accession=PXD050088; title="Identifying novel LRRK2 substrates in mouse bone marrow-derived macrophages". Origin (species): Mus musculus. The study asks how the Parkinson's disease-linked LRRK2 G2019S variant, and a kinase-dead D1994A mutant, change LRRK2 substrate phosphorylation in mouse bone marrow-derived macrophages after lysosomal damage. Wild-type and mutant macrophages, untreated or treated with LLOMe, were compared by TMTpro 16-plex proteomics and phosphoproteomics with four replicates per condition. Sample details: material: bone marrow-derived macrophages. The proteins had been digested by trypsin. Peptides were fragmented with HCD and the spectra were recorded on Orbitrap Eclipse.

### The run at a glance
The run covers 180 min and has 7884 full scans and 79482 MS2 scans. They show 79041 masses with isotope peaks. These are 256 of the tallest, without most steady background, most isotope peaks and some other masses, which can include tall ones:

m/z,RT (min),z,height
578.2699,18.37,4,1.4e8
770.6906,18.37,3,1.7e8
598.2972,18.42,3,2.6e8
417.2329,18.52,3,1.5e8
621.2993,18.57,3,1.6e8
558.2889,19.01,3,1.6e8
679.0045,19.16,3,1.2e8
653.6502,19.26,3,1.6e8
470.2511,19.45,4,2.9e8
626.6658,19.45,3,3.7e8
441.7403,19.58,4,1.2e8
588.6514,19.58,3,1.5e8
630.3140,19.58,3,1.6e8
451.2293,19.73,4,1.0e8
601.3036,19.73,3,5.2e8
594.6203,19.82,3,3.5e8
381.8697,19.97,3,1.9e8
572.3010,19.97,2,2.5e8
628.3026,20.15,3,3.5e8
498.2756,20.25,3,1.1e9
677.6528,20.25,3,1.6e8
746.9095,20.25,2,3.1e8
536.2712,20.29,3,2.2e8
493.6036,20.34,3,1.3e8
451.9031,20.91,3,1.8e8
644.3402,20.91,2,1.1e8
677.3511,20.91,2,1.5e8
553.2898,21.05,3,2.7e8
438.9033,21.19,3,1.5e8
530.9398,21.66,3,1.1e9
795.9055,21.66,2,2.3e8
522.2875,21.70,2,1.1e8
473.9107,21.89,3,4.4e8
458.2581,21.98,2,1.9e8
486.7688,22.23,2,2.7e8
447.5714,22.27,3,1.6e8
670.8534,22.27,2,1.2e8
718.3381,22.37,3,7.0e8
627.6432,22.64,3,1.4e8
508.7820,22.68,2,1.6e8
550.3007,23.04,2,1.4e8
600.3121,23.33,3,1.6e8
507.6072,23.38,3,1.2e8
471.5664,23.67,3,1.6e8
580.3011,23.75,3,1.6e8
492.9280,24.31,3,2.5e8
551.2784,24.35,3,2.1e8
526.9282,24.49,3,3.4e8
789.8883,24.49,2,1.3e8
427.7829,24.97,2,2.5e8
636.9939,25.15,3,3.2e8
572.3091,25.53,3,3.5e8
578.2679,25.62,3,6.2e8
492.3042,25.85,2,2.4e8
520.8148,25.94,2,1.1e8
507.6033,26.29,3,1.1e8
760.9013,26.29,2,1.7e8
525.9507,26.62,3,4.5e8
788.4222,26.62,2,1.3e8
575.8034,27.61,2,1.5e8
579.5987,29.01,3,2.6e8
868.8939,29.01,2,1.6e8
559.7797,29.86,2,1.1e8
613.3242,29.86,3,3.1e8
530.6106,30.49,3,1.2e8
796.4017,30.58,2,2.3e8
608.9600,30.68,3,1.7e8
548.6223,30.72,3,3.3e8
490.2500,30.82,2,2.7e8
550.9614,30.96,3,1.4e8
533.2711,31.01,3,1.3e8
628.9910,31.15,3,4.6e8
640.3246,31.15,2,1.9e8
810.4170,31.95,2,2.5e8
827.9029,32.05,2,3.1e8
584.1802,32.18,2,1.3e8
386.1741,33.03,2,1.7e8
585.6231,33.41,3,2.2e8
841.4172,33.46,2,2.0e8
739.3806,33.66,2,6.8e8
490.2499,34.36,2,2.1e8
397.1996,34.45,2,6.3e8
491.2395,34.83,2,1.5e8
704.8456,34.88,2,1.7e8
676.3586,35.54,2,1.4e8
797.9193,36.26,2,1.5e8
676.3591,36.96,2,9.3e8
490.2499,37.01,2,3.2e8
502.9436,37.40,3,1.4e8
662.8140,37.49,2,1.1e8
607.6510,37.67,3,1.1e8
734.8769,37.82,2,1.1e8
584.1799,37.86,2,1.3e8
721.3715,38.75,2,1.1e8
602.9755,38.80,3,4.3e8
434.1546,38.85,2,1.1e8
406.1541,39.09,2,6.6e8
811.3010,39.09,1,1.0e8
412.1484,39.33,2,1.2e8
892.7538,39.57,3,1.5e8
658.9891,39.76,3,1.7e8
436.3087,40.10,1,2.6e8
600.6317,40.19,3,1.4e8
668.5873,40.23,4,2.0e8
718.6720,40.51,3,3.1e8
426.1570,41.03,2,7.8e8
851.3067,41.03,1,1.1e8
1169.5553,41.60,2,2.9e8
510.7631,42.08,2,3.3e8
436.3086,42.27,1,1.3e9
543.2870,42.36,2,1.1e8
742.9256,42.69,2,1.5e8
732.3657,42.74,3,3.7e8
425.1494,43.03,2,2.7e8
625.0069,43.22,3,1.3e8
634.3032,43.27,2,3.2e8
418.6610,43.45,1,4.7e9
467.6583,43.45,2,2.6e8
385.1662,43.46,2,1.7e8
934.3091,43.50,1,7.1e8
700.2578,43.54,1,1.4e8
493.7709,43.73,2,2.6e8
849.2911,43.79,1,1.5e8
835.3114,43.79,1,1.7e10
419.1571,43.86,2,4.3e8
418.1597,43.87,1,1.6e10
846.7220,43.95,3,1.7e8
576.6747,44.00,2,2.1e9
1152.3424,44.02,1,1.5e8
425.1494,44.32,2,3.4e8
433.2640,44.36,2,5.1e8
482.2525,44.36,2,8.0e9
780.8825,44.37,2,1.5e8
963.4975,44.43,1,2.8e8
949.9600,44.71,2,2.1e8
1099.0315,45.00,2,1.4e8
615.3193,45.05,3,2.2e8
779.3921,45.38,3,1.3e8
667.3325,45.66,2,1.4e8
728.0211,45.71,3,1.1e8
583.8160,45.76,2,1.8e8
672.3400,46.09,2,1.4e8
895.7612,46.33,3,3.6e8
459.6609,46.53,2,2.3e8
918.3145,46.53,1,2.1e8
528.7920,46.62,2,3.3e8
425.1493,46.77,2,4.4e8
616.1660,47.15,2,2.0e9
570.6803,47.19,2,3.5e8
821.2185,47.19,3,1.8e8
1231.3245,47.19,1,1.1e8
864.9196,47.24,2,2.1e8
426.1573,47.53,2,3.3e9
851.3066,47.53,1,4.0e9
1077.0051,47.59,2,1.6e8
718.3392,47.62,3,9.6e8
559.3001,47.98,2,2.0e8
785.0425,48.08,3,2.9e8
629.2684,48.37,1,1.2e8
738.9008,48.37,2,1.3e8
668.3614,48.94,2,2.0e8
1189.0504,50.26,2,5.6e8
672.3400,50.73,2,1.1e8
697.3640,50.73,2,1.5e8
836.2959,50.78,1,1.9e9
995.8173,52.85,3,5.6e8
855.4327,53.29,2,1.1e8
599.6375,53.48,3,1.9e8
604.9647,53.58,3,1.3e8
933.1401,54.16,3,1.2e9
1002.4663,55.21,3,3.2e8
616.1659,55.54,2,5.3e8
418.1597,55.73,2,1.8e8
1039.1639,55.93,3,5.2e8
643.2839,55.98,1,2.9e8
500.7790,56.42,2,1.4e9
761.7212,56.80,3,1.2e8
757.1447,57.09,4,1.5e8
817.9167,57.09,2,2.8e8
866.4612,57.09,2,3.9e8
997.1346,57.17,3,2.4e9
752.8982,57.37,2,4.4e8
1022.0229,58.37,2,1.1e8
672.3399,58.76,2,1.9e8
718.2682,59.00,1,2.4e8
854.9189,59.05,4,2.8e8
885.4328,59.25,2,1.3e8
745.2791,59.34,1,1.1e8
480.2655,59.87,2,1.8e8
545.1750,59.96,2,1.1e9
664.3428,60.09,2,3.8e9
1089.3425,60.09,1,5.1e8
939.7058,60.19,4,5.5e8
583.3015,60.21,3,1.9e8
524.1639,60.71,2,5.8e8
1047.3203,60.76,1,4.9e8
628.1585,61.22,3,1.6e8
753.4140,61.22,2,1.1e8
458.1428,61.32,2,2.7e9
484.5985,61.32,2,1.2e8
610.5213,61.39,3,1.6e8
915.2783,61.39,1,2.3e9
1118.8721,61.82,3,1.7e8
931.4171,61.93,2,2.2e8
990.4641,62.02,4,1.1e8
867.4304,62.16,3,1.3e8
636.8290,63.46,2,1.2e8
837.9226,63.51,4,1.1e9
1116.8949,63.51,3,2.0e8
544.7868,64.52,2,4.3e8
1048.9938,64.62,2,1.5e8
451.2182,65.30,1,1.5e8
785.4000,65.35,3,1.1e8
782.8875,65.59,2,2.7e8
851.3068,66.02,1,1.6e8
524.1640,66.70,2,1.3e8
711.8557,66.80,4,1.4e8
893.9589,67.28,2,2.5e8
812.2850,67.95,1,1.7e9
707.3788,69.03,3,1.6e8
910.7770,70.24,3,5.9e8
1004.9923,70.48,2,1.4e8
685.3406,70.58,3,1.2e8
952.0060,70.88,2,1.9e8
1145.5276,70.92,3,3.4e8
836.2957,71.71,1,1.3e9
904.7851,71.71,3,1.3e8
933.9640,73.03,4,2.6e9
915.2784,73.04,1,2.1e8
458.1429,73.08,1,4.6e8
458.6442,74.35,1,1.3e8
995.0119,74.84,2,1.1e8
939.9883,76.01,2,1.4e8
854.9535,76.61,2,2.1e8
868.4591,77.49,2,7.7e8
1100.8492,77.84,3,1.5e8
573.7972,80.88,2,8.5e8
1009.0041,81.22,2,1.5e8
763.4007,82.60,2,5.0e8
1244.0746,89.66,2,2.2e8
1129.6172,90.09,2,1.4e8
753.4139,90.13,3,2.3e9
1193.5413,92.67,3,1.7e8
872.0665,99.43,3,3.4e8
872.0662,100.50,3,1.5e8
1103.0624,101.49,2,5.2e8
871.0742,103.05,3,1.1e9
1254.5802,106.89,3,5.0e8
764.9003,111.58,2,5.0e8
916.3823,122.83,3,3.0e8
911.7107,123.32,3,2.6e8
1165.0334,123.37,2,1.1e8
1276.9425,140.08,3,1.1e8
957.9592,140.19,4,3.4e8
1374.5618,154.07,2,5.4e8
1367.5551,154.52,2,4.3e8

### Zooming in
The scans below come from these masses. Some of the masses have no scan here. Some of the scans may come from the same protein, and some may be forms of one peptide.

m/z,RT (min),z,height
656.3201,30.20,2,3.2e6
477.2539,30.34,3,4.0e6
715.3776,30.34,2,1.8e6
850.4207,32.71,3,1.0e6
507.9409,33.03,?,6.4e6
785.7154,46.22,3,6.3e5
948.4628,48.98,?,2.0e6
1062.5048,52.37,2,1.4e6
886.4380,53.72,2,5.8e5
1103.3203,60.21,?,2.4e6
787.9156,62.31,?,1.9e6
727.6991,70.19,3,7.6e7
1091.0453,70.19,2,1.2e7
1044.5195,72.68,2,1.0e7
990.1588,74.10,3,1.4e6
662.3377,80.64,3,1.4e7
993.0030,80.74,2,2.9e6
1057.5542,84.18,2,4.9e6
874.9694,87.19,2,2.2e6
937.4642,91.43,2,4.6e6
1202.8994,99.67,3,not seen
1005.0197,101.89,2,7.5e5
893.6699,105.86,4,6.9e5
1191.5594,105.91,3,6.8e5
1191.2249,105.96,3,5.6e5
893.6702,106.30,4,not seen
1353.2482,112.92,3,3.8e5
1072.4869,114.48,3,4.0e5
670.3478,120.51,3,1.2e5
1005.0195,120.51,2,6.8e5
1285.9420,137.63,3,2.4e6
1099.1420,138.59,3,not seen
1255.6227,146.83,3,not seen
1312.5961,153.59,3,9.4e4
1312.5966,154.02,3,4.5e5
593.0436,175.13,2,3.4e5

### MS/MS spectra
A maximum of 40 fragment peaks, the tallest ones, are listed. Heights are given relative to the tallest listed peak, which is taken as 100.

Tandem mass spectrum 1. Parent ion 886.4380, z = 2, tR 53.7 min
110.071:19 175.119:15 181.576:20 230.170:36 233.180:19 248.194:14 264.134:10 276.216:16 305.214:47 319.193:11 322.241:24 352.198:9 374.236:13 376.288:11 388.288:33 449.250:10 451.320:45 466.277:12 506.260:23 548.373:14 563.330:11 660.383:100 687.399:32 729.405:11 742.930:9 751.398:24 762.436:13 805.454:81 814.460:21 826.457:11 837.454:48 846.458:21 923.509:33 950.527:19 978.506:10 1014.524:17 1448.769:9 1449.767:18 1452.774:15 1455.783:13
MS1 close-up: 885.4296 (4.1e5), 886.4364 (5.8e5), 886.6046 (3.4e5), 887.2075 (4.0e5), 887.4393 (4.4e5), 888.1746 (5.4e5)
Rank 1: [Acetyl]-M[Oxidation]EK[TMTpro]PPS[Phospho]PPPPPR
How sure: secure
Fragment assignments:
175.119,y1
305.214,cleaved tag
352.198,y3-NH3
449.250,y4-NH3
466.277,y4
563.330,y5
660.383,y6
687.399,b3-CH4SO
729.405,y7-H3PO4
742.930,y11-H3PO4²⁺
751.398,b3
826.457,y8-H3PO4
837.454,precursor-H3PO4²⁺
923.509,y9-H3PO4
1014.524,b6-H3PO4

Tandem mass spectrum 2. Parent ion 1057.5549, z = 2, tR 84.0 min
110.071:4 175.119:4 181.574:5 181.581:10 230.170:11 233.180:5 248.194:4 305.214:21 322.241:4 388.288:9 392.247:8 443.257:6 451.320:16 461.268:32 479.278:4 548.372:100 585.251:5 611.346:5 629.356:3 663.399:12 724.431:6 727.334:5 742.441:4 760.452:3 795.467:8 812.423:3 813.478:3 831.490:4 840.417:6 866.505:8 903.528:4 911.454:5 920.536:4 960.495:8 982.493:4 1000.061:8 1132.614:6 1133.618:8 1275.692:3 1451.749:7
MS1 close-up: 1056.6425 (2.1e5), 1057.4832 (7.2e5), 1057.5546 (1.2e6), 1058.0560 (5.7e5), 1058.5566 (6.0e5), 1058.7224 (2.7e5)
Rank 1: [TMTpro]-SS[Phospho]PALAAPDASVDPK[TMTpro]
How sure: secure
Fragment assignments:
305.214,cleaved tag
392.247,b1
451.320,y1
461.268,b2-H3PO4
548.372,y2
585.251,internal-PDASVD
629.356,b4-H3PO4
663.399,y3
727.334,b4
742.441,b5-H3PO4
812.423,a5
813.478,b6-H3PO4
831.490,y5-H2O
840.417,b5
911.454,b6
920.536,y6
982.493,b7
1132.614,y8

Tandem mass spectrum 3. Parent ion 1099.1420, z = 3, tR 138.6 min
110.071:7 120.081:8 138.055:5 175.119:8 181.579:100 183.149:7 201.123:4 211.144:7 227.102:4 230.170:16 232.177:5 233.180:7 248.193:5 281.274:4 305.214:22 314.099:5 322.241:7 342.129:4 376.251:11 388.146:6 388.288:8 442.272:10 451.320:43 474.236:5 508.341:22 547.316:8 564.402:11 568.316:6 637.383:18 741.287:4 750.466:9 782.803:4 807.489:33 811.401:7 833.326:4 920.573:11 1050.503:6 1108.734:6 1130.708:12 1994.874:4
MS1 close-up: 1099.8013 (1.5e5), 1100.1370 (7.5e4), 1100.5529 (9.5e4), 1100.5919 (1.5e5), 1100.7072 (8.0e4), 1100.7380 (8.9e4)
Rank 1: [TMTpro]-HGS[Phospho]GADSDY[Phospho]ENTQS[Phospho]GDPLLGLEGK[TMTpro]
How sure: outside chance
Lower-ranked matches: [TMTpro]-HGS[Phospho]GADS[Phospho]DY[Phospho]ENTQSGDPLLGLEGK[TMTpro] (outside chance); [TMTpro]-HGS[Phospho]GADS[Phospho]DYENTQS[Phospho]GDPLLGLEGK[TMTpro] (outside chance); [TMTpro]-HGS[Phospho]GADSDY[Phospho]ENT[Phospho]QSGDPLLGLEGK[TMTpro] (outside chance)
Fragment assignments, taking the likeliest candidate:
110.071,H immonium
305.214,cleaved tag
442.272,b1
451.320,y1
508.341,y2
568.316,b3-H3PO4
637.383,y3
750.466,y4
807.489,y5
811.401,b6-H3PO4
920.573,y6
1130.708,y8

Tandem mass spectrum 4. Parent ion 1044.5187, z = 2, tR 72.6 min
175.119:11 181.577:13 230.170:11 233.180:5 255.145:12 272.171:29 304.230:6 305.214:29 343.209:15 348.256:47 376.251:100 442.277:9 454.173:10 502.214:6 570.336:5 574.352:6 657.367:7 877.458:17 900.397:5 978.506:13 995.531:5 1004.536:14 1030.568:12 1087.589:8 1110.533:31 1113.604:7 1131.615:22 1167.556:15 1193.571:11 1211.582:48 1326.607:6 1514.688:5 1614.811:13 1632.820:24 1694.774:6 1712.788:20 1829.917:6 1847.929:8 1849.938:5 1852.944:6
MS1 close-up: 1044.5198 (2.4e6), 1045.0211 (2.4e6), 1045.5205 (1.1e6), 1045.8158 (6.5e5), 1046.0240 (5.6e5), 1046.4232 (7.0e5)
Rank 1: [TMTpro]-APTSTDTPIY[Phospho]SQVAPR
How sure: probable
Fragment assignments:
175.119,y1
255.145,y2-NH3
272.171,y2
305.214,cleaved tag
343.209,y3
348.256,a1
376.251,b1
442.277,y4
454.173,internal-PIY[Phospho]
502.214,internal-PTSTD
570.336,y5
574.352,b3
657.367,y6
877.458,b6
900.397,y7
978.506,b7
995.531,precursor-H3PO4²⁺
1110.533,y9
1193.571,y10-H2O
1211.582,y10
1326.607,y11
1514.688,y13
1694.774,y15-H2O
1712.788,y15

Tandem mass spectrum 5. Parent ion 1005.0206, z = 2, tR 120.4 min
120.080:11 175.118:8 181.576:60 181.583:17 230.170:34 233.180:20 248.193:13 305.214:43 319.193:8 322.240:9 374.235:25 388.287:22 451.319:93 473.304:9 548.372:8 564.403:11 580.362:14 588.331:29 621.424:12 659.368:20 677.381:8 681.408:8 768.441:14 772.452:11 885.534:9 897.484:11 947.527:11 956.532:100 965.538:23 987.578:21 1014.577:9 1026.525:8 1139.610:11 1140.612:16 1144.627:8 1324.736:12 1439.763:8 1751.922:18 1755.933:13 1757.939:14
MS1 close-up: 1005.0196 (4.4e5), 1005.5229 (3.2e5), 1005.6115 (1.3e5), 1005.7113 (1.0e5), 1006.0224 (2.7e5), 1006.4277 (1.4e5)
Rank 1: [TMTpro]-S[Phospho]VDAILEESTEK[TMTpro]
How sure: secure
Fragment assignments:
305.214,cleaved tag
451.319,y1
473.304,b2-H3PO4
580.362,y2
588.331,b3-H3PO4
659.368,b4-H3PO4
681.408,y3
768.441,y4
772.452,b5-H3PO4
885.534,b6-H3PO4
897.484,y5
1014.577,b7-H3PO4
1026.525,y6
1139.610,y7

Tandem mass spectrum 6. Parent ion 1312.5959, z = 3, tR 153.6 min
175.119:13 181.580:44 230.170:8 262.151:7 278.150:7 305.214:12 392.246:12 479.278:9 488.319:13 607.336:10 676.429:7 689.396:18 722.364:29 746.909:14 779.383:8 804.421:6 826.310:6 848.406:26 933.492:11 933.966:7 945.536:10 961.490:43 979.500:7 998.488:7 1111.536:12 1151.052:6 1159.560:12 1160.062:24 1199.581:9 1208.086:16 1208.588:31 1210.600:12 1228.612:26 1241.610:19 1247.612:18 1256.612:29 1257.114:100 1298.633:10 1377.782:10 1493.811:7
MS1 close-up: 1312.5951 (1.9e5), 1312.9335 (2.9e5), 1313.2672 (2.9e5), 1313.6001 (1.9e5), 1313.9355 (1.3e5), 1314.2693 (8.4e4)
Rank 1: [TMTpro]-SSGADGSLPS[Phospho]T[Phospho]PPPPEEEEDDLYRQSLEIISR
How sure: favoured
Lower-ranked matches: [TMTpro]-SSGADGS[Phospho]LPST[Phospho]PPPPEEEEDDLYRQSLEIISR (outside chance)
Fragment assignments, taking the likeliest candidate:
175.119,y1
262.151,y2
305.214,cleaved tag
392.246,b1
479.278,b2
488.319,y4
607.336,b4
689.396,y11²⁺
722.364,b5
746.909,y12²⁺
779.383,b6
804.421,y13²⁺
848.406,b7-H2O
945.536,y8
961.490,b8-H2O
979.500,b8
1151.052,y19-NH3²⁺
1159.560,y19²⁺
1160.062,y19²⁺ 13C
1199.581,y20-NH3²⁺
1208.086,y20²⁺
1208.588,y20²⁺ 13C
1247.612,y21-H2O²⁺
1256.612,y21²⁺
1377.782,y11

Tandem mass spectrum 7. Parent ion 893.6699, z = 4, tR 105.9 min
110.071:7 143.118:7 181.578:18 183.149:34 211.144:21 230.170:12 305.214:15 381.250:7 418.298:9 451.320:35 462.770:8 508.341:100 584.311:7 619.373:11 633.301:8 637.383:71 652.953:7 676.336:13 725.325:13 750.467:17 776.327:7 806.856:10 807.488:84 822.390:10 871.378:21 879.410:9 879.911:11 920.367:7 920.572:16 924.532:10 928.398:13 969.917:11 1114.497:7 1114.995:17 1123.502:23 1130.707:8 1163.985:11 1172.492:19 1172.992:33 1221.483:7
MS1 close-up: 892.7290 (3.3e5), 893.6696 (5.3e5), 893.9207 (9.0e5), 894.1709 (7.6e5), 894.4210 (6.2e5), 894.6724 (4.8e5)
Rank 1: [TMTpro]-LSRHGS[Phospho]GADS[Phospho]DYENTQSGDPLLGLEGK[TMTpro]
How sure: favoured
Lower-ranked matches: [TMTpro]-LS[Phospho]RHGSGADS[Phospho]DYENTQSGDPLLGLEGK[TMTpro] (outside chance)
Fragment assignments, taking the likeliest candidate:
110.071,H immonium
183.149,internal-PL-CO
211.144,internal-PL
305.214,cleaved tag
381.250,internal-PLLG
418.298,b1
451.320,y1
462.770,b6-H3PO4²⁺
508.341,y2
584.311,b9-H3PO4²⁺
619.373,y3-H2O
633.301,b9²⁺
637.383,y3
725.325,b11-H3PO4²⁺
750.467,y4
806.856,b12-H3PO4²⁺
807.488,y5
871.378,b13-H3PO4²⁺
920.367,b13²⁺
920.572,y6
924.532,b6-H3PO4
928.398,b14-H3PO4²⁺
1130.707,y8
1172.492,b19-H3PO4²⁺
1172.992,b19-H3PO4²⁺ 13C
1221.483,b19²⁺

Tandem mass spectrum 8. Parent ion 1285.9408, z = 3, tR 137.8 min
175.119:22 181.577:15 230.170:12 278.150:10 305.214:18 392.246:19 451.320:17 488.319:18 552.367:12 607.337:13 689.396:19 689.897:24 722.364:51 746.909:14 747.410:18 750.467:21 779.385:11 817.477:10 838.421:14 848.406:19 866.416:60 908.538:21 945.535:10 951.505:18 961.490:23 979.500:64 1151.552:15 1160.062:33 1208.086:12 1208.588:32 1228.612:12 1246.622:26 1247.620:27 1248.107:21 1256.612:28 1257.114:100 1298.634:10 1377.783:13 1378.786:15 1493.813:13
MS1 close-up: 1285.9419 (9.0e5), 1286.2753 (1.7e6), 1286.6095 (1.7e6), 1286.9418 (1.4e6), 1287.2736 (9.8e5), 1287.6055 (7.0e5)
Rank 1: [TMTpro]-SSGADGSLPST[Phospho]PPPPEEEEDDLYRQSLEIISR
How sure: favoured
Lower-ranked matches: [TMTpro]-SSGADGSLPS[Phospho]TPPPPEEEEDDLYRQSLEIISR (outside chance)
Fragment assignments, taking the likeliest candidate:
175.119,y1
305.214,cleaved tag
392.246,b1
488.319,y4
607.337,b4
689.396,y11²⁺
689.897,y11²⁺ 13C
722.364,b5
746.909,y12²⁺
747.410,y12²⁺ 13C
779.385,b6
817.477,y7
838.421,a7
848.406,b7-H2O
866.416,b7
945.535,y8
951.505,a8
961.490,b8-H2O
979.500,b8
1208.086,y20²⁺
1208.588,y20²⁺ 13C
1246.622,b11-H3PO4
1247.620,b11-H3PO4 13C
1248.107,y21-NH3²⁺
1256.612,y21²⁺
1377.783,y11
1378.786,y11 13C

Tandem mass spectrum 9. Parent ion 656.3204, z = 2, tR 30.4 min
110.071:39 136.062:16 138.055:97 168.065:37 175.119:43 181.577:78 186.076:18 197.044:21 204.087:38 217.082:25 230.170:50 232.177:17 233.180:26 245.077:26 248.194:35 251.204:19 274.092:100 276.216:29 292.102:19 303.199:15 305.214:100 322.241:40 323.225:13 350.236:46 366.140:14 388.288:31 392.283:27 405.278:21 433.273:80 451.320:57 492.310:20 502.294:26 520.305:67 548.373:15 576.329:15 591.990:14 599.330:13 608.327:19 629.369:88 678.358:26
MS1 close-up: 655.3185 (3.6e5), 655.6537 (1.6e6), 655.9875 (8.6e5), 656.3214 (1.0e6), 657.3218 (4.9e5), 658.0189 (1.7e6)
Rank 1: [TMTpro]-GASAGT[Phospho]GPGPR
How sure: outside chance
Lower-ranked matches: [TMTpro]-GAS[Phospho]AGTGPGPR (outside chance)
Fragment assignments, taking the likeliest candidate:
175.119,y1
305.214,cleaved tag
405.278,a2
433.273,b2
492.310,a3
502.294,b3-H2O
520.305,b3

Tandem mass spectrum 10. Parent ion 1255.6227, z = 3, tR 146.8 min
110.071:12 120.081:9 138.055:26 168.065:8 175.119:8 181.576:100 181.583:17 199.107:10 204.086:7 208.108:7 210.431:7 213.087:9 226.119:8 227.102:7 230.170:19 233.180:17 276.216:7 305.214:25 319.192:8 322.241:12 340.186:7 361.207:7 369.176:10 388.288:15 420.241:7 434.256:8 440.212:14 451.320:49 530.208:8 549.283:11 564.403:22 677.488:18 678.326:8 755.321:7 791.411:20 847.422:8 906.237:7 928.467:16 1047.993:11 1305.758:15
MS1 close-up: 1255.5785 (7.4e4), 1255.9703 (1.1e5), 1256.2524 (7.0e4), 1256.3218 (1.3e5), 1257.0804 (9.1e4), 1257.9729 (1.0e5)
Rank 1: [TMTpro]-EDELHPELES[Phospho]LDGDLDPGLPSTEDVILK[TMTpro] as its M+1 isotope
How sure: probable
Fragment assignments:
110.071,H immonium
305.214,cleaved tag
340.186,internal-PEL
434.256,b1
451.320,y1
530.208,internal-PSTED
549.283,b2
564.403,y2
677.488,y3
678.326,b3
791.411,b4
847.422,b12-H3PO4²⁺
928.467,b5
1305.758,y9

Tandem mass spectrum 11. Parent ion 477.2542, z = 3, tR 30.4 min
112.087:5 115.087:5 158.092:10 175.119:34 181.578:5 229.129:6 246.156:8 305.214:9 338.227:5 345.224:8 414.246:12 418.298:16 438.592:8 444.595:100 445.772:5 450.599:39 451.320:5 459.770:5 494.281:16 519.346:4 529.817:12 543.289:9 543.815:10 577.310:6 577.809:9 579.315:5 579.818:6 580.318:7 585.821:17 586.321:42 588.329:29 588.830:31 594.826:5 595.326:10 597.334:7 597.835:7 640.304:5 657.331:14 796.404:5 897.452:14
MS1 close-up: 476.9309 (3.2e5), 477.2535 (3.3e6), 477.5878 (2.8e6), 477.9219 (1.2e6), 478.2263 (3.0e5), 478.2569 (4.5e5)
Rank 1: [TMTpro]-LTRNES[Phospho]VAR
How sure: secure
Fragment assignments:
112.087,R-NH3 immonium
158.092,y1-NH3
175.119,y1
229.129,y2-NH3
246.156,y2
305.214,cleaved tag
338.227,b3²⁺
345.224,y3
414.246,y4-H3PO4
418.298,b1
444.595,precursor-H3PO4³⁺
459.770,b5²⁺
494.281,b6-H3PO4²⁺
519.346,b2
543.289,y5-H3PO4
543.815,b7-H3PO4²⁺
657.331,y6-H3PO4

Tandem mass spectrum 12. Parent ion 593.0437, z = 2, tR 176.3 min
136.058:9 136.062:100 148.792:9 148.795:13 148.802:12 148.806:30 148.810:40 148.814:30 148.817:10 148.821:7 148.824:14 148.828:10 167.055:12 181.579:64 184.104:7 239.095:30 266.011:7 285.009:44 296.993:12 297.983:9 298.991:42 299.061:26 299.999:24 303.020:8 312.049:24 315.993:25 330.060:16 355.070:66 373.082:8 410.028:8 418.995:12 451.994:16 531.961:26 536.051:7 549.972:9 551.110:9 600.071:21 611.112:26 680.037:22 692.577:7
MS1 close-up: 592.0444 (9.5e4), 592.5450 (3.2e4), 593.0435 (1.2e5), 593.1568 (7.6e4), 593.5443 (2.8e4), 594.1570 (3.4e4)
Rank 1: not identified

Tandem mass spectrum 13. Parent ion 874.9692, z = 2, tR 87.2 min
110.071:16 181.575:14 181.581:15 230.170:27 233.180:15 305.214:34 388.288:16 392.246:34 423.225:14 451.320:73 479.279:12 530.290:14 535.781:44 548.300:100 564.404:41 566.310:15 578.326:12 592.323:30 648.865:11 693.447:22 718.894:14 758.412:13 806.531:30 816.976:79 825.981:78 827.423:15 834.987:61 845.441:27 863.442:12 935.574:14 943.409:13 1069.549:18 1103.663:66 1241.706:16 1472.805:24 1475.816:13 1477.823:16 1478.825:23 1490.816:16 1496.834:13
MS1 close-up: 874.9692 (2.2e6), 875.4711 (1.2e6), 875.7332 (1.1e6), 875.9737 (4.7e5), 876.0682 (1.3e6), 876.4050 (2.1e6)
Rank 1: [TMTpro]-SSS[Phospho]PAELELK[TMTpro]
How sure: secure
Fragment assignments:
305.214,cleaved tag
392.246,b1
451.320,y1
479.279,b2
548.300,b3-H3PO4
564.404,y2
693.447,y3
806.531,y4
825.981,precursor-H3PO4²⁺
935.574,y5
943.409,b6
1103.663,y7

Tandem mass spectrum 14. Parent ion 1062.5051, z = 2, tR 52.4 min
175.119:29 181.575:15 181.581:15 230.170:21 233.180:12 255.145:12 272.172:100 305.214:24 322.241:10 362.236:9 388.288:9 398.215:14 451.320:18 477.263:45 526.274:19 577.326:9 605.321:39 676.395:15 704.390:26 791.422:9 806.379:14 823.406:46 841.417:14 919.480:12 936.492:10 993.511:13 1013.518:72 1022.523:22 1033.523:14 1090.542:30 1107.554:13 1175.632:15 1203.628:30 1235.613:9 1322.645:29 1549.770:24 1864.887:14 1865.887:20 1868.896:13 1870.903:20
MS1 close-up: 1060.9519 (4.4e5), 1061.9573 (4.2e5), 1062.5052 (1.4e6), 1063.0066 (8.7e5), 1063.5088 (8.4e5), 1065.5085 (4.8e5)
Rank 1: [TMTpro]-GDQVSQNGLPAEQGS[Phospho]PR
How sure: secure
Fragment assignments:
175.119,y1
255.145,y2-NH3
272.172,y2
305.214,cleaved tag
362.236,b1
398.215,y4-H3PO4
477.263,b2
526.274,y5-H3PO4
577.326,a3
605.321,b3
676.395,a4
704.390,b4
791.422,b5
823.406,y8-H3PO4
919.480,b6
936.492,y9-H3PO4
993.511,y10-H3PO4
1013.518,precursor-H3PO4²⁺
1033.523,b7
1090.542,b8
1107.554,y11-H3PO4
1175.632,a9
1203.628,b9
1235.613,y12-H3PO4
1322.645,y13-H3PO4
1549.770,y15-H3PO4

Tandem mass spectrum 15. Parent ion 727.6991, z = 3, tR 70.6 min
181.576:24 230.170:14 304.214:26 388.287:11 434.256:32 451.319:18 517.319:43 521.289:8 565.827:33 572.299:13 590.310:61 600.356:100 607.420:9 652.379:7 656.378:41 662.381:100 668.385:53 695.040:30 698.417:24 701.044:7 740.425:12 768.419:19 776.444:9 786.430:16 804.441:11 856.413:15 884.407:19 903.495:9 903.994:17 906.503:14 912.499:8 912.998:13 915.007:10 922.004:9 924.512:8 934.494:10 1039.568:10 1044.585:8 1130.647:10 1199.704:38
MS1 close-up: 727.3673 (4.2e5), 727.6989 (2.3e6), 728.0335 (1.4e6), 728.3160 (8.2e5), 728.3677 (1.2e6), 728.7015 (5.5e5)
Rank 1: [TMTpro]-ESS[Phospho]PVPS[Phospho]PTLDRK[TMTpro]
How sure: secure
Fragment assignments:
304.214,y2²⁺
434.256,b1
451.319,y1
517.319,y6²⁺
521.289,b2
590.310,b3-H3PO4
600.356,y8-H3PO4²⁺
607.420,y2
695.040,precursor-H3PO4³⁺
698.417,y10-H3PO4²⁺
786.430,b5-H3PO4
856.413,a5
884.407,b5
1199.704,y8-H3PO4

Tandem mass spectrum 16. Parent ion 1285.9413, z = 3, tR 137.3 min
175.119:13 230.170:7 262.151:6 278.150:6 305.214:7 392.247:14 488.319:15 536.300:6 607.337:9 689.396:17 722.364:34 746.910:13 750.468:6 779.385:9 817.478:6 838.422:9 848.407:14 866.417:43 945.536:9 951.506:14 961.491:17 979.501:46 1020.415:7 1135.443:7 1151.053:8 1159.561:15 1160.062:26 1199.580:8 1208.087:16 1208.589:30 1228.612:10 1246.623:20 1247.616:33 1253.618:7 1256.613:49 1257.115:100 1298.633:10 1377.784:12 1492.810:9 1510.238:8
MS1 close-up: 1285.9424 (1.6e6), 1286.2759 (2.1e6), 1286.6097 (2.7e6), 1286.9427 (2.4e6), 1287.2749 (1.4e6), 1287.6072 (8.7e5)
Rank 1: [TMTpro]-SSGADGSLPST[Phospho]PPPPEEEEDDLYRQSLEIISR
How sure: probable
Lower-ranked matches: [TMTpro]-SSGADGSLPS[Phospho]TPPPPEEEEDDLYRQSLEIISR (outside chance)
Fragment assignments, taking the likeliest candidate:
175.119,y1
262.151,y2
305.214,cleaved tag
392.247,b1
488.319,y4
536.300,b3
607.337,b4
689.396,y11²⁺
722.364,b5
746.910,y12²⁺
779.385,b6
817.478,y7
838.422,a7
848.407,b7-H2O
866.417,b7
945.536,y8
951.506,a8
961.491,b8-H2O
979.501,b8
1151.053,y19-NH3²⁺
1159.561,y19²⁺
1160.062,y19²⁺ 13C
1199.580,y20-NH3²⁺
1208.087,y20²⁺
1208.589,y20²⁺ 13C
1246.623,b11-H3PO4
1247.616,y21-H2O²⁺
1256.613,y21²⁺
1257.115,y21²⁺ 13C
1377.784,y11
1492.810,y12

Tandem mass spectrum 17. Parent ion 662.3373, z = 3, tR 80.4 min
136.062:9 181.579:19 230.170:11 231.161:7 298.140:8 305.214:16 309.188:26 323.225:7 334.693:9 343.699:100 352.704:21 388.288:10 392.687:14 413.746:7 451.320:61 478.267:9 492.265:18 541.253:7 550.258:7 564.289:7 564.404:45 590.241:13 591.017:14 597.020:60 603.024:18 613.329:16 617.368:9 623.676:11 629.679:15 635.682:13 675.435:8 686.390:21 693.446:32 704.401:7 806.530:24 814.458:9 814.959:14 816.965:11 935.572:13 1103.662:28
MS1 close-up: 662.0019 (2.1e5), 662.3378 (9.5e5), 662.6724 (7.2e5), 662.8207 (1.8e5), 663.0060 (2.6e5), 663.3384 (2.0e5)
Against scan 13, the neutral mass is about 236.07 Da heavier. Shared peaks include that scan's y1, y2, y3, y4, y5 and y7.
Rank 1: [TMTpro]-RSS[Phospho]S[Phospho]PAELELK[TMTpro]
How sure: favoured
Lower-ranked matches: [TMTpro]-RS[Phospho]SS[Phospho]PAELELK[TMTpro] (outside chance)
Fragment assignments, taking the likeliest candidate:
231.161,b1²⁺
298.140,internal-PAE
305.214,cleaved tag
309.188,b3-H3PO4²⁺
392.687,b4-H3PO4²⁺
451.320,y1
541.253,b7-H3PO4²⁺
564.404,y2
590.241,b7²⁺
617.368,b3-H3PO4
629.679,precursor-H3PO4³⁺
675.435,y3-H2O
693.446,y3
806.530,y4
935.572,y5
1103.662,y7

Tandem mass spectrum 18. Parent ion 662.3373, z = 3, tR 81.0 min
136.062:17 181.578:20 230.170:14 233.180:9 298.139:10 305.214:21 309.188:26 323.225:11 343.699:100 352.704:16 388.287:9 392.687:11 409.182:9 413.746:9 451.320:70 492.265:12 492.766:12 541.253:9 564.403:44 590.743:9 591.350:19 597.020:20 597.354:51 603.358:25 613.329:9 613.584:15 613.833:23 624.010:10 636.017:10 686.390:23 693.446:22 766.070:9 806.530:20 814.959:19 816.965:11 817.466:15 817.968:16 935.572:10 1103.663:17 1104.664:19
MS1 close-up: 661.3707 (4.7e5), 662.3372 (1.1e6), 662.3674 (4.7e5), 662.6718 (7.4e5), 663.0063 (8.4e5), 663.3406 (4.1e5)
Compared with scan 13, this peptide measures about 236.07 Da heavier. The peaks in common include scan 13's y1, y2, y3, y4, y5 and y7.
Rank 1: [TMTpro]-RSS[Phospho]S[Phospho]PAELELK[TMTpro]
How sure: uncertain
Lower-ranked matches: [TMTpro]-RS[Phospho]SS[Phospho]PAELELK[TMTpro] (outside chance)
Fragment assignments, taking the likeliest candidate:
298.139,internal-PAE
305.214,cleaved tag
309.188,b3-H3PO4²⁺
392.687,b4-H3PO4²⁺
451.320,y1
541.253,b7-H3PO4²⁺
564.403,y2
693.446,y3
806.530,y4
935.572,y5
1103.663,y7
1104.664,y7 13C

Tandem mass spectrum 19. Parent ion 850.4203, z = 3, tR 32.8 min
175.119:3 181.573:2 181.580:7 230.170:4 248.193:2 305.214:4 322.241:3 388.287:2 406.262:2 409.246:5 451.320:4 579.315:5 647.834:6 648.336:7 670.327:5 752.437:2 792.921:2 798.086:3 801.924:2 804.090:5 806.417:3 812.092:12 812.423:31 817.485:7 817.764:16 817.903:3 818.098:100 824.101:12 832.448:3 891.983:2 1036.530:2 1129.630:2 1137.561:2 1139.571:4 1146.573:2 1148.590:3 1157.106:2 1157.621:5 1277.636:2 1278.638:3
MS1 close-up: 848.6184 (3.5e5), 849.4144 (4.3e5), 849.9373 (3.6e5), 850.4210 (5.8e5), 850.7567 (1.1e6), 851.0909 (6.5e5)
Rank 1: [TMTpro]-QRLDNPEPISNGRPQS[Phospho]NSR
How sure: outside chance
Lower-ranked matches: [TMTpro]-QRLDNPEPISNGRPQSNS[Phospho]R (outside chance)
Fragment assignments, taking the likeliest candidate:
175.119,y1
305.214,cleaved tag
409.246,b4²⁺
579.315,b7²⁺
647.834,y12-H3PO4²⁺
648.336,y12-H3PO4²⁺ 13C
670.327,y6-H3PO4
817.485,b4
817.764,precursor-H3PO4³⁺
817.903,y15-H3PO4²⁺
1129.630,a7
1157.621,b7

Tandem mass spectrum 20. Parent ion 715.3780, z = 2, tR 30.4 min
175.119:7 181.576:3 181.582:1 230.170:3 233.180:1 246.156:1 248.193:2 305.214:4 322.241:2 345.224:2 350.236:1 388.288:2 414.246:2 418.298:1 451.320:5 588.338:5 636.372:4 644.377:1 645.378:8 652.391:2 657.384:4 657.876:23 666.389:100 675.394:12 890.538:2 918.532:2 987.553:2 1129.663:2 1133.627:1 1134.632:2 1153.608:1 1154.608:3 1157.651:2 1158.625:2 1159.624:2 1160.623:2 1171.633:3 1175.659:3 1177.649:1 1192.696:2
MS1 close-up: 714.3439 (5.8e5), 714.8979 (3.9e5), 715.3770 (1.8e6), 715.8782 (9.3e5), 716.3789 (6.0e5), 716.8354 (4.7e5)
Same neutral mass as scan 11, in a different charge state and at about the same time. The peaks in common include scan 11's b1, y1, y2 and y3.
Rank 1: [TMTpro]-LTRNES[Phospho]VAR
How sure: secure
Fragment assignments:
175.119,y1
246.156,y2
305.214,cleaved tag
345.224,y3
414.246,y4-H3PO4
418.298,b1
666.389,precursor-H3PO4²⁺
890.538,a5
918.532,b5
987.553,b6-H3PO4
1157.651,b8-H3PO4

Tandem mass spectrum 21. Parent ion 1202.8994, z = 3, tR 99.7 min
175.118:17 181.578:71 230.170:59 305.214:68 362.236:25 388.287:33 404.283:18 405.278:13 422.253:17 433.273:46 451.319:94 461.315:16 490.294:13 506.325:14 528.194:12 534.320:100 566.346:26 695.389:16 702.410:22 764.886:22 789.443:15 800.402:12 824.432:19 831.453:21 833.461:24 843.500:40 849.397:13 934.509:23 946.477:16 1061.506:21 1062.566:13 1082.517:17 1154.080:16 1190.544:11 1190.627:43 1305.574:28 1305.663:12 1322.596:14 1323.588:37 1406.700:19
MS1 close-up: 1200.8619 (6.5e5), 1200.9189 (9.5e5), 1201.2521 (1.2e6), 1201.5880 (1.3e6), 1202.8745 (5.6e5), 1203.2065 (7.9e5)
Rank 1: [TMTpro]-RVPADQNSSGPDAY[Phospho]EEVTDGAQTGGLGFNLR as its M+1 isotope
How sure: favoured
Lower-ranked matches: [TMTpro]-RVPADQNSSGPDAYEEVT[Phospho]DGAQTGGLGFNLR as its M+1 isotope (outside chance)
Fragment assignments, taking the likeliest candidate:
175.118,y1
305.214,cleaved tag
422.253,b5²⁺
461.315,b1
764.886,b12²⁺
800.402,b13²⁺
833.461,y8
843.500,b5
934.509,y9
1062.566,y10
1190.627,y12
1305.663,y13
1406.700,y14

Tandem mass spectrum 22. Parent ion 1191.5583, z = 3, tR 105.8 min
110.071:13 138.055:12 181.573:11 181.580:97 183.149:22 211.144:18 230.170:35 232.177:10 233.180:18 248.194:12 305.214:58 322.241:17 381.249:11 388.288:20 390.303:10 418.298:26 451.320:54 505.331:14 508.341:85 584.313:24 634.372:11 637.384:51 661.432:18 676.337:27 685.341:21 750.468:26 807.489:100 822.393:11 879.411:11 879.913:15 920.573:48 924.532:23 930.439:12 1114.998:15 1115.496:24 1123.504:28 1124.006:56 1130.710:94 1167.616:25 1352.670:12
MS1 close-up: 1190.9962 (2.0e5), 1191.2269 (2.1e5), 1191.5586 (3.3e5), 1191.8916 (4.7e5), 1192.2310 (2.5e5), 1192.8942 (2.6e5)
Rank 1: [TMTpro]-LSRHGS[Phospho]GADSDYENTQS[Phospho]GDPLLGLEGK[TMTpro] as its M+1 isotope
How sure: outside chance
Lower-ranked matches: [TMTpro]-LSRHGS[Phospho]GADSDY[Phospho]ENTQSGDPLLGLEGK[TMTpro] as its M+1 isotope (outside chance); [TMTpro]-LSRHGS[Phospho]GADSDYENT[Phospho]QSGDPLLGLEGK[TMTpro] as its M+1 isotope (outside chance)
Fragment assignments, taking the likeliest candidate:
110.071,H immonium
183.149,internal-PL-CO
211.144,internal-PL
305.214,cleaved tag
381.249,internal-PLLG
390.303,a1
418.298,b1
451.320,y1
505.331,b2
508.341,y2
584.313,b9-H3PO4²⁺
637.384,y3
661.432,b3
685.341,b11-H3PO4²⁺
750.468,y4
807.489,y5
920.573,y6
924.532,b6-H3PO4
1130.710,y8
1167.616,b9-H3PO4

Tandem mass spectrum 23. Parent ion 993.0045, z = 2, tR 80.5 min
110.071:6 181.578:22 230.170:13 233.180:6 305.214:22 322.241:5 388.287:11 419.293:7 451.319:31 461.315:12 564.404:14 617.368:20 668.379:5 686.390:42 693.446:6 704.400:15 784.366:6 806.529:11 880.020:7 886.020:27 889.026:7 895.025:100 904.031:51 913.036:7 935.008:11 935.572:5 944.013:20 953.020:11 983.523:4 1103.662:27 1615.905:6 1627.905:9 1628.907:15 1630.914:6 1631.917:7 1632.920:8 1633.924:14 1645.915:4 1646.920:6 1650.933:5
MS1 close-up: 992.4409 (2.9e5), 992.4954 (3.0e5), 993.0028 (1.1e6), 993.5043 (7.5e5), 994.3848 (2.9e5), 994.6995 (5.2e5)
Relative to scan 13, the neutral mass is about 236.07 Da heavier. Recurring here: scan 13's y1, y2, y3, y4, y5 and y7.
Rank 1: [TMTpro]-RSS[Phospho]S[Phospho]PAELELK[TMTpro]
How sure: favoured
Lower-ranked matches: [TMTpro]-RS[Phospho]SS[Phospho]PAELELK[TMTpro] (outside chance)
Fragment assignments, taking the likeliest candidate:
305.214,cleaved tag
451.319,y1
461.315,b1
564.404,y2
617.368,b3-H3PO4
693.446,y3
784.366,b4-H3PO4
806.529,y4
935.572,y5
944.013,precursor-H3PO4²⁺
1103.662,y7

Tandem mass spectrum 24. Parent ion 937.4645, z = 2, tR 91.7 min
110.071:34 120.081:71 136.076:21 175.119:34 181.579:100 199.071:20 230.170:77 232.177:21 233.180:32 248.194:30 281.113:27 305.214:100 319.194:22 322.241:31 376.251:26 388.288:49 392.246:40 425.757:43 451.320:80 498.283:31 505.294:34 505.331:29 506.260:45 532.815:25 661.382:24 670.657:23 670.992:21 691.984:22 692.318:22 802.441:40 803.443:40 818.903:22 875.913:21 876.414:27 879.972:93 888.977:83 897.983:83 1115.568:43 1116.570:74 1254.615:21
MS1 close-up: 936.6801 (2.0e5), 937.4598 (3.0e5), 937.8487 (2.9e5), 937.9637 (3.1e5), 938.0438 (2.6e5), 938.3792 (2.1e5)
Rank 1: [TMTpro]-SLSS[Phospho]PTDNLELSAR
How sure: favoured
Lower-ranked matches: [TMTpro]-SLS[Phospho]SPTDNLELSAR (outside chance)
Fragment assignments, taking the likeliest candidate:
175.119,y1
305.214,cleaved tag
392.246,b1
505.331,b2
661.382,b4-H3PO4
802.441,y7
803.443,y7 13C
1115.568,y10

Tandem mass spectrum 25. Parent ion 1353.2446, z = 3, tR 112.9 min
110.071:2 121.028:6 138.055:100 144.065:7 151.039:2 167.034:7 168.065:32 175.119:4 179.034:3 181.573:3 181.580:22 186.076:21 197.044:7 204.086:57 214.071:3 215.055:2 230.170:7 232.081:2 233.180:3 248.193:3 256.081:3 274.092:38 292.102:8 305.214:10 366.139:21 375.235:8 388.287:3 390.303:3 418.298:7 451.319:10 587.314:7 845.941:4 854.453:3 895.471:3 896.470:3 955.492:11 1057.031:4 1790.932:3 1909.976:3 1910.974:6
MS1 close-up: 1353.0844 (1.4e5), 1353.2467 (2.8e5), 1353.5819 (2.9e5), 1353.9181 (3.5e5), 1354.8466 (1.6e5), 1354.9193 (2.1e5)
Rank 1: [TMTpro]-LNFTGPGEPDSLR carrying about 2351 Da of N-glycan of unsettled composition
How sure: probable
Fragment assignments:
138.055,HexNAc fragment oxonium
144.065,HexNAc fragment oxonium
168.065,HexNAc-2H2O oxonium
175.119,y1
186.076,HexNAc-H2O oxonium
204.086,HexNAc oxonium
305.214,cleaved tag
366.139,HexHexNAc oxonium
375.235,y3
390.303,a1
418.298,b1
587.314,y5
955.492,Y1²⁺
1057.031,Y2²⁺
1909.976,Y1
1910.974,Y1 13C

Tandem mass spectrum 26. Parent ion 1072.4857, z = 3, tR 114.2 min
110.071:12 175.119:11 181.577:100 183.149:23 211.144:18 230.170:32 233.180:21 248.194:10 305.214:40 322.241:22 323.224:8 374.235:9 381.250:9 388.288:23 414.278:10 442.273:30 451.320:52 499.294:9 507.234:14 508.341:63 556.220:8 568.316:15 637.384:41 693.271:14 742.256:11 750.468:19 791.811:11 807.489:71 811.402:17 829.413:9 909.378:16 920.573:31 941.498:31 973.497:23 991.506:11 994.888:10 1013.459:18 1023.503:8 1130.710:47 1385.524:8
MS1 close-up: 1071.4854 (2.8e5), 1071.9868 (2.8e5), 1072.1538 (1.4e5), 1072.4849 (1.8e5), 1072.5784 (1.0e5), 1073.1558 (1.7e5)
Rank 1: [TMTpro]-HGS[Phospho]GADSDY[Phospho]ENTQSGDPLLGLEGK[TMTpro]
How sure: uncertain
Lower-ranked matches: [TMTpro]-HGSGADS[Phospho]DY[Phospho]ENTQSGDPLLGLEGK[TMTpro] (outside chance); [TMTpro]-HGS[Phospho]GADSDYENTQS[Phospho]GDPLLGLEGK[TMTpro] (outside chance)
Fragment assignments, taking the likeliest candidate:
110.071,H immonium
183.149,internal-PL-CO
211.144,internal-PL
305.214,cleaved tag
381.250,internal-PLLG
414.278,a1
442.273,b1
451.320,y1
499.294,b2
507.234,b8-H3PO4²⁺
508.341,y2
556.220,b8²⁺
568.316,b3-H3PO4
637.384,y3
693.271,b10-H3PO4²⁺
742.256,b10²⁺
750.468,y4
807.489,y5
811.402,b6-H3PO4
909.378,b6
920.573,y6
1013.459,b8-H3PO4
1130.710,y8
1385.524,b10-H3PO4

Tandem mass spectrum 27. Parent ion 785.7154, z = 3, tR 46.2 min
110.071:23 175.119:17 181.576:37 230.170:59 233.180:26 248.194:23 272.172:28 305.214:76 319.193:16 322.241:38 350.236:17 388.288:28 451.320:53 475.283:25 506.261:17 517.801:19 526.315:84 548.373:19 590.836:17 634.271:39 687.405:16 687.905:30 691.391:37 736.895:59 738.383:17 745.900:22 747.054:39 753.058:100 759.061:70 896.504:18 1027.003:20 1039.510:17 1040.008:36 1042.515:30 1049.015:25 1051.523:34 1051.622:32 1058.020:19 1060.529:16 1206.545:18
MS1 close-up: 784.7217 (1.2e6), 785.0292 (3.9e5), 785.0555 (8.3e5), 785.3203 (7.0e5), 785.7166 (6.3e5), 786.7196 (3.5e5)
Rank 1: [TMTpro]-TS[Phospho]QSEEEEPPRSYK[TMTpro]
How sure: uncertain
Lower-ranked matches: [TMTpro]-T[Phospho]SQSEEEEPPRSYK[TMTpro] (outside chance); [TMTpro]-TSQS[Phospho]EEEEPPRSYK[TMTpro] (outside chance)
Fragment assignments, taking the likeliest candidate:
305.214,cleaved tag
451.320,y1
475.283,b2-H3PO4
517.801,y6-NH3²⁺
526.315,y6²⁺
590.836,y7²⁺
753.058,precursor-H3PO4³⁺
1051.622,y6
1206.545,b8-H3PO4

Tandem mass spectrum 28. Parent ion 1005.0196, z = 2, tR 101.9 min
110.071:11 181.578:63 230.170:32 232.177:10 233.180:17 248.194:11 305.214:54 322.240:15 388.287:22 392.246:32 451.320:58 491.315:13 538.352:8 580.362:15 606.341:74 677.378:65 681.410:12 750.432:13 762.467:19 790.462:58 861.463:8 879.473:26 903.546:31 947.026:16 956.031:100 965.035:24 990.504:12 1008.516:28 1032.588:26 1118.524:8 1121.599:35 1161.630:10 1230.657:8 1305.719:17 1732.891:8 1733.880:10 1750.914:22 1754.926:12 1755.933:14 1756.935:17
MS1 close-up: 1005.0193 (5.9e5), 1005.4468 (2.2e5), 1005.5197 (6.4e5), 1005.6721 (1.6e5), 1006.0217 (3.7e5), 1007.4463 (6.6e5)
Same precursor as scan 5, but 19 min earlier. A modification may sit on another residue here, which would move the fragments between the two sites. The peaks in common include scan 5's y1, y2 and y3.
Rank 1: [TMTpro]-SVDAILEES[Phospho]TEK[TMTpro]
How sure: secure
Fragment assignments:
305.214,cleaved tag
392.246,b1
451.320,y1
491.315,b2
580.362,y2
606.341,b3
677.378,b4
681.410,y3
750.432,y4-H3PO4
762.467,a5
790.462,b5
879.473,y5-H3PO4
903.546,b6
956.031,precursor-H3PO4²⁺
1008.516,y6-H3PO4
1032.588,b7
1121.599,y7-H3PO4
1161.630,b8
1230.657,b9-H3PO4
1305.719,y9-H3PO4

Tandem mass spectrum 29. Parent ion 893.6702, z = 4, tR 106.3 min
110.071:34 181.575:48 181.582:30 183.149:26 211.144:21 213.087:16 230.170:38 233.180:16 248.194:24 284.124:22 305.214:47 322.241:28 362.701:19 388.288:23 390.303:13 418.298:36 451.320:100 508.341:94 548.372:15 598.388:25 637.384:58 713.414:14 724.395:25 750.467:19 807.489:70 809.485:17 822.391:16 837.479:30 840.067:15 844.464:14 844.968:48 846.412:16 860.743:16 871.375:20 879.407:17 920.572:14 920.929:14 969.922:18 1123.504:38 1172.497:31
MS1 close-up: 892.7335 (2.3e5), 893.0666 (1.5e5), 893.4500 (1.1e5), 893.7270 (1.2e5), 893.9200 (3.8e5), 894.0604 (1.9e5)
Rank 1: [TMTpro]-LSRHGS[Phospho]GADS[Phospho]DYENTQSGDPLLGLEGK[TMTpro]
How sure: outside chance
Lower-ranked matches: [TMTpro]-LSRHGSGADS[Phospho]DY[Phospho]ENTQSGDPLLGLEGK[TMTpro] (outside chance); [TMTpro]-LS[Phospho]RHGSGADS[Phospho]DYENTQSGDPLLGLEGK[TMTpro] (outside chance); [TMTpro]-LS[Phospho]RHGS[Phospho]GADSDYENTQSGDPLLGLEGK[TMTpro] (outside chance)
Fragment assignments, taking the likeliest candidate:
110.071,H immonium
183.149,internal-PL-CO
211.144,internal-PL
213.087,internal-DP
305.214,cleaved tag
390.303,a1
418.298,b1
451.320,y1
508.341,y2
637.384,y3
750.467,y4
807.489,y5
871.375,b13-H3PO4²⁺
920.572,y6
1172.497,b19-H3PO4²⁺

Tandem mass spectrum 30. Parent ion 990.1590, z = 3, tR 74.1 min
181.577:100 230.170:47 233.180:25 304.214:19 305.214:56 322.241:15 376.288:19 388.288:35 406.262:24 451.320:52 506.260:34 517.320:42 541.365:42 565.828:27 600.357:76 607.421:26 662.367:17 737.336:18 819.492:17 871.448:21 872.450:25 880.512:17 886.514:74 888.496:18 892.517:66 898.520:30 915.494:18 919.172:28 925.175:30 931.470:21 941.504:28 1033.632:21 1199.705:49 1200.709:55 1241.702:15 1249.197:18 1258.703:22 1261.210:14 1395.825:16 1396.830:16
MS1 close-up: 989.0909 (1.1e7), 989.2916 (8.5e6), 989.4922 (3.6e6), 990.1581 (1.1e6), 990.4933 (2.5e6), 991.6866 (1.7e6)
Rank 1: [TMTpro]-TSS[Phospho]K[TMTpro]ESS[Phospho]PVPS[Phospho]PTLDRK[TMTpro]
How sure: outside chance
Lower-ranked matches: [TMTpro]-TS[Phospho]SK[TMTpro]ESS[Phospho]PVPS[Phospho]PTLDRK[TMTpro] (outside chance); [TMTpro]-TSSK[TMTpro]ES[Phospho]S[Phospho]PVPS[Phospho]PTLDRK[TMTpro] (outside chance); [TMTpro]-TS[Phospho]S[Phospho]K[TMTpro]ESSPVPS[Phospho]PTLDRK[TMTpro] (outside chance)
Fragment assignments, taking the likeliest candidate:
304.214,y2²⁺
305.214,cleaved tag
406.262,b1
451.320,y1
517.320,y6²⁺
600.357,y8-H3PO4²⁺
607.421,y2
1033.632,y6
1199.705,y8-H3PO4
1200.709,y8-H3PO4 13C
1395.825,y10-H3PO4
1396.830,y10-H3PO4 13C

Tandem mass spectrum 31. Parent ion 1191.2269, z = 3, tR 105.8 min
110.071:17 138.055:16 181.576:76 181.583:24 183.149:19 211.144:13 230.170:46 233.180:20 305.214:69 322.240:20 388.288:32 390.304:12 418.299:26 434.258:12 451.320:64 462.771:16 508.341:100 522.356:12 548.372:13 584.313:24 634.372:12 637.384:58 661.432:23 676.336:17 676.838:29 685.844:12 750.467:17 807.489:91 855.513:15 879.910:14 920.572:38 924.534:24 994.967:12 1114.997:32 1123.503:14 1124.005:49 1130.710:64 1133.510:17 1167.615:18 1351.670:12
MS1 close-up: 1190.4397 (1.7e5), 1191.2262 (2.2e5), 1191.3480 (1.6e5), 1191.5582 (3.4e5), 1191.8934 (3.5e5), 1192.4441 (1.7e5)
Rank 1: [TMTpro]-LSRHGS[Phospho]GADS[Phospho]DYENTQSGDPLLGLEGK[TMTpro]
How sure: uncertain
Lower-ranked matches: [TMTpro]-LSRHGS[Phospho]GADSDY[Phospho]ENTQSGDPLLGLEGK[TMTpro] (outside chance); [TMTpro]-LSRHGS[Phospho]GADSDYENTQS[Phospho]GDPLLGLEGK[TMTpro] (outside chance); [TMTpro]-LSRHGS[Phospho]GADSDYENT[Phospho]QSGDPLLGLEGK[TMTpro] (outside chance)
Fragment assignments, taking the likeliest candidate:
110.071,H immonium
183.149,internal-PL-CO
211.144,internal-PL
305.214,cleaved tag
390.304,a1
418.299,b1
451.320,y1
462.771,b6-H3PO4²⁺
508.341,y2
584.313,b9-H3PO4²⁺
637.384,y3
661.432,b3
750.467,y4
807.489,y5
855.513,b5
920.572,y6
924.534,b6-H3PO4
1130.710,y8
1167.615,b9-H3PO4

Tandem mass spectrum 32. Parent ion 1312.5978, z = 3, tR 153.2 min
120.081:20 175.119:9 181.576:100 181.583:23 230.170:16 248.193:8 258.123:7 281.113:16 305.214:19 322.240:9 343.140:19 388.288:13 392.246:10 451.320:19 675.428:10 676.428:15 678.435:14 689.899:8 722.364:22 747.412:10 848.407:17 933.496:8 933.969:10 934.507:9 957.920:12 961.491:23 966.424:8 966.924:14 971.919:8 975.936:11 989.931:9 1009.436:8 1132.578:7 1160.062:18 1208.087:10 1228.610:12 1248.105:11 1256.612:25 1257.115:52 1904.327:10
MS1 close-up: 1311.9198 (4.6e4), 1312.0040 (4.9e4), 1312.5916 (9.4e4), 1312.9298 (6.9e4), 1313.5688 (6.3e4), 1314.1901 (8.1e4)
Rank 1: [TMTpro]-SSGADGS[Phospho]LPST[Phospho]PPPPEEEEDDLYRQSLEIISR
How sure: uncertain
Lower-ranked matches: [TMTpro]-SSGADGS[Phospho]LPS[Phospho]TPPPPEEEEDDLYRQSLEIISR (outside chance); [TMTpro]-SSGADGSLPS[Phospho]T[Phospho]PPPPEEEEDDLYRQSLEIISR (outside chance)
Fragment assignments, taking the likeliest candidate:
175.119,y1
305.214,cleaved tag
392.246,b1
722.364,b5
848.407,b7-H3PO4
961.491,b8-H3PO4
1208.087,y20²⁺
1248.105,y21-NH3²⁺
1256.612,y21²⁺
1257.115,y21²⁺ 13C

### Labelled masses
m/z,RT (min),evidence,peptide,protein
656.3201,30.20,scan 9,[TMTpro]-GASAGT[Phospho]GPGPR (only a guess),"Ptpn18, if the peptide is right"
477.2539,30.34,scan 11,[TMTpro]-LTRNES[Phospho]VAR,Mical3
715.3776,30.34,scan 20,[TMTpro]-LTRNES[Phospho]VAR,Mical3
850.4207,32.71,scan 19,[TMTpro]-QRLDNPEPISNGRPQS[Phospho]NSR (only a guess),"Psen1, if the peptide is right"
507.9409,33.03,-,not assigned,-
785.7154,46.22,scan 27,[TMTpro]-TS[Phospho]QSEEEEPPRSYK[TMTpro] (site uncertain),Mical3
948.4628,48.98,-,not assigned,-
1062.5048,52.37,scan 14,[TMTpro]-GDQVSQNGLPAEQGS[Phospho]PR,Sptbn1
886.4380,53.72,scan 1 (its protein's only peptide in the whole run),[Acetyl]-M[Oxidation]EK[TMTpro]PPS[Phospho]PPPPPR,Txnrd3 (rests on one peptide)
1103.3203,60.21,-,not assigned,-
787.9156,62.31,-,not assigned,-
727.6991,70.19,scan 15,[TMTpro]-ESS[Phospho]PVPS[Phospho]PTLDRK[TMTpro],Sptbn1
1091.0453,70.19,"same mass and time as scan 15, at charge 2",[TMTpro]-ESS[Phospho]PVPS[Phospho]PTLDRK[TMTpro],Sptbn1
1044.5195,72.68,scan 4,[TMTpro]-APTSTDTPIY[Phospho]SQVAPR,Ptpn18
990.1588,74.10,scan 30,[TMTpro]-TSS[Phospho]K[TMTpro]ESS[Phospho]PVPS[Phospho]PTLDRK[TMTpro] (only a guess),"Sptbn1, if the peptide is right"
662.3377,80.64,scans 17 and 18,[TMTpro]-RSS[Phospho]S[Phospho]PAELELK[TMTpro] (site uncertain),Ralgapa2
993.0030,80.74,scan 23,[TMTpro]-RSS[Phospho]S[Phospho]PAELELK[TMTpro] (site uncertain),Ralgapa2
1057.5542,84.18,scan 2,[TMTpro]-SS[Phospho]PALAAPDASVDPK[TMTpro],Arid1b
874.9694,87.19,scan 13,[TMTpro]-SSS[Phospho]PAELELK[TMTpro],Ralgapa2
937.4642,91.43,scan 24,[TMTpro]-SLSS[Phospho]PTDNLELSAR (site uncertain),Git1
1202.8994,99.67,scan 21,[TMTpro]-RVPADQNSSGPDAY[Phospho]EEVTDGAQTGGLGFNLR as its M+1 isotope (site uncertain),Ptpn18
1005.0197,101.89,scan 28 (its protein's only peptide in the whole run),[TMTpro]-SVDAILEES[Phospho]TEK[TMTpro],Usp47 (rests on one peptide)
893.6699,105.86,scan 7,[TMTpro]-LSRHGS[Phospho]GADS[Phospho]DYENTQSGDPLLGLEGK[TMTpro] (site uncertain),Git1
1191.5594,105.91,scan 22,[TMTpro]-LSRHGS[Phospho]GADSDYENTQS[Phospho]GDPLLGLEGK[TMTpro] as its M+1 isotope (site uncertain),Git1
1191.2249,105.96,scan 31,[TMTpro]-LSRHGS[Phospho]GADS[Phospho]DYENTQSGDPLLGLEGK[TMTpro] (site uncertain),Git1
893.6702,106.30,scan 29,[TMTpro]-LSRHGS[Phospho]GADS[Phospho]DYENTQSGDPLLGLEGK[TMTpro] (only a guess),"Git1, if the peptide is right"
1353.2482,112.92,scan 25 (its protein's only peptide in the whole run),[TMTpro]-LNFTGPGEPDSLR carrying about 2351 Da of N-glycan of unsettled composition,Itgb2 (rests on one peptide)
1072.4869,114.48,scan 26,[TMTpro]-HGS[Phospho]GADSDY[Phospho]ENTQSGDPLLGLEGK[TMTpro] (site uncertain),Git1
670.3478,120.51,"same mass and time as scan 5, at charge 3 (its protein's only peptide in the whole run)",[TMTpro]-S[Phospho]VDAILEESTEK[TMTpro],Usp47 (rests on one peptide)
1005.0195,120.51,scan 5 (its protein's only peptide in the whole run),[TMTpro]-S[Phospho]VDAILEESTEK[TMTpro],Usp47 (rests on one peptide)
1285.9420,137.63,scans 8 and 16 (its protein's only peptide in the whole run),[TMTpro]-SSGADGSLPST[Phospho]PPPPEEEEDDLYRQSLEIISR (site uncertain),Mcl1 (rests on one peptide)
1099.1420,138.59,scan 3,[TMTpro]-HGS[Phospho]GADSDY[Phospho]ENTQS[Phospho]GDPLLGLEGK[TMTpro] (only a guess),"Git1, if the peptide is right"
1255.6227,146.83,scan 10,[TMTpro]-EDELHPELES[Phospho]LDGDLDPGLPSTEDVILK[TMTpro] as its M+1 isotope,Git1
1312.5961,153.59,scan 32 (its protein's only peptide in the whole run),[TMTpro]-SSGADGS[Phospho]LPST[Phospho]PPPPEEEEDDLYRQSLEIISR (only a guess),"Mcl1, if the peptide is right (rests on one peptide)"
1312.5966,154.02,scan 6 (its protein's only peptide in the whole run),[TMTpro]-SSGADGSLPS[Phospho]T[Phospho]PPPPEEEEDDLYRQSLEIISR (site uncertain),Mcl1 (rests on one peptide)
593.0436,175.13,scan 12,not assigned,-

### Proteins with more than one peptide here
- Scans 4 and 21: 2 peptides of Tyrosine-protein phosphatase non-receptor type 18 (Ptpn18, Q61152). These scans cover residues 372-387 and 406-436 of its 453 residues. Scan 9 may belong here too.
- Scans 7, 10, 22, 24, 26 and 31: 4 peptides of ARF GTPase-activating protein GIT1 (Git1, Q68FF6). These scans cover residues 368-381, 596-622 and 630-657 of its 770 residues. Scans 3 and 29 may belong here too.
- Scans 11, 20 and 27: 2 peptides of [F-actin]-monooxygenase MICAL3 (Mical3, Q8CJ19). These scans cover residues 512-520 and 684-697 of its 1993 residues.
- Scans 13, 17, 18 and 23: 2 peptides of Ral GTPase-activating protein subunit alpha-2 (Ralgapa2, A3KGS3). These scans cover residues 817-827 of its 1872 residues.
- Scans 14 and 15: 2 peptides of Spectrin beta chain, non-erythrocytic 1 (Sptbn1, Q62261). These scans cover residues 2123-2139 and 2162-2174 of its 2363 residues. Scan 30 may belong here too.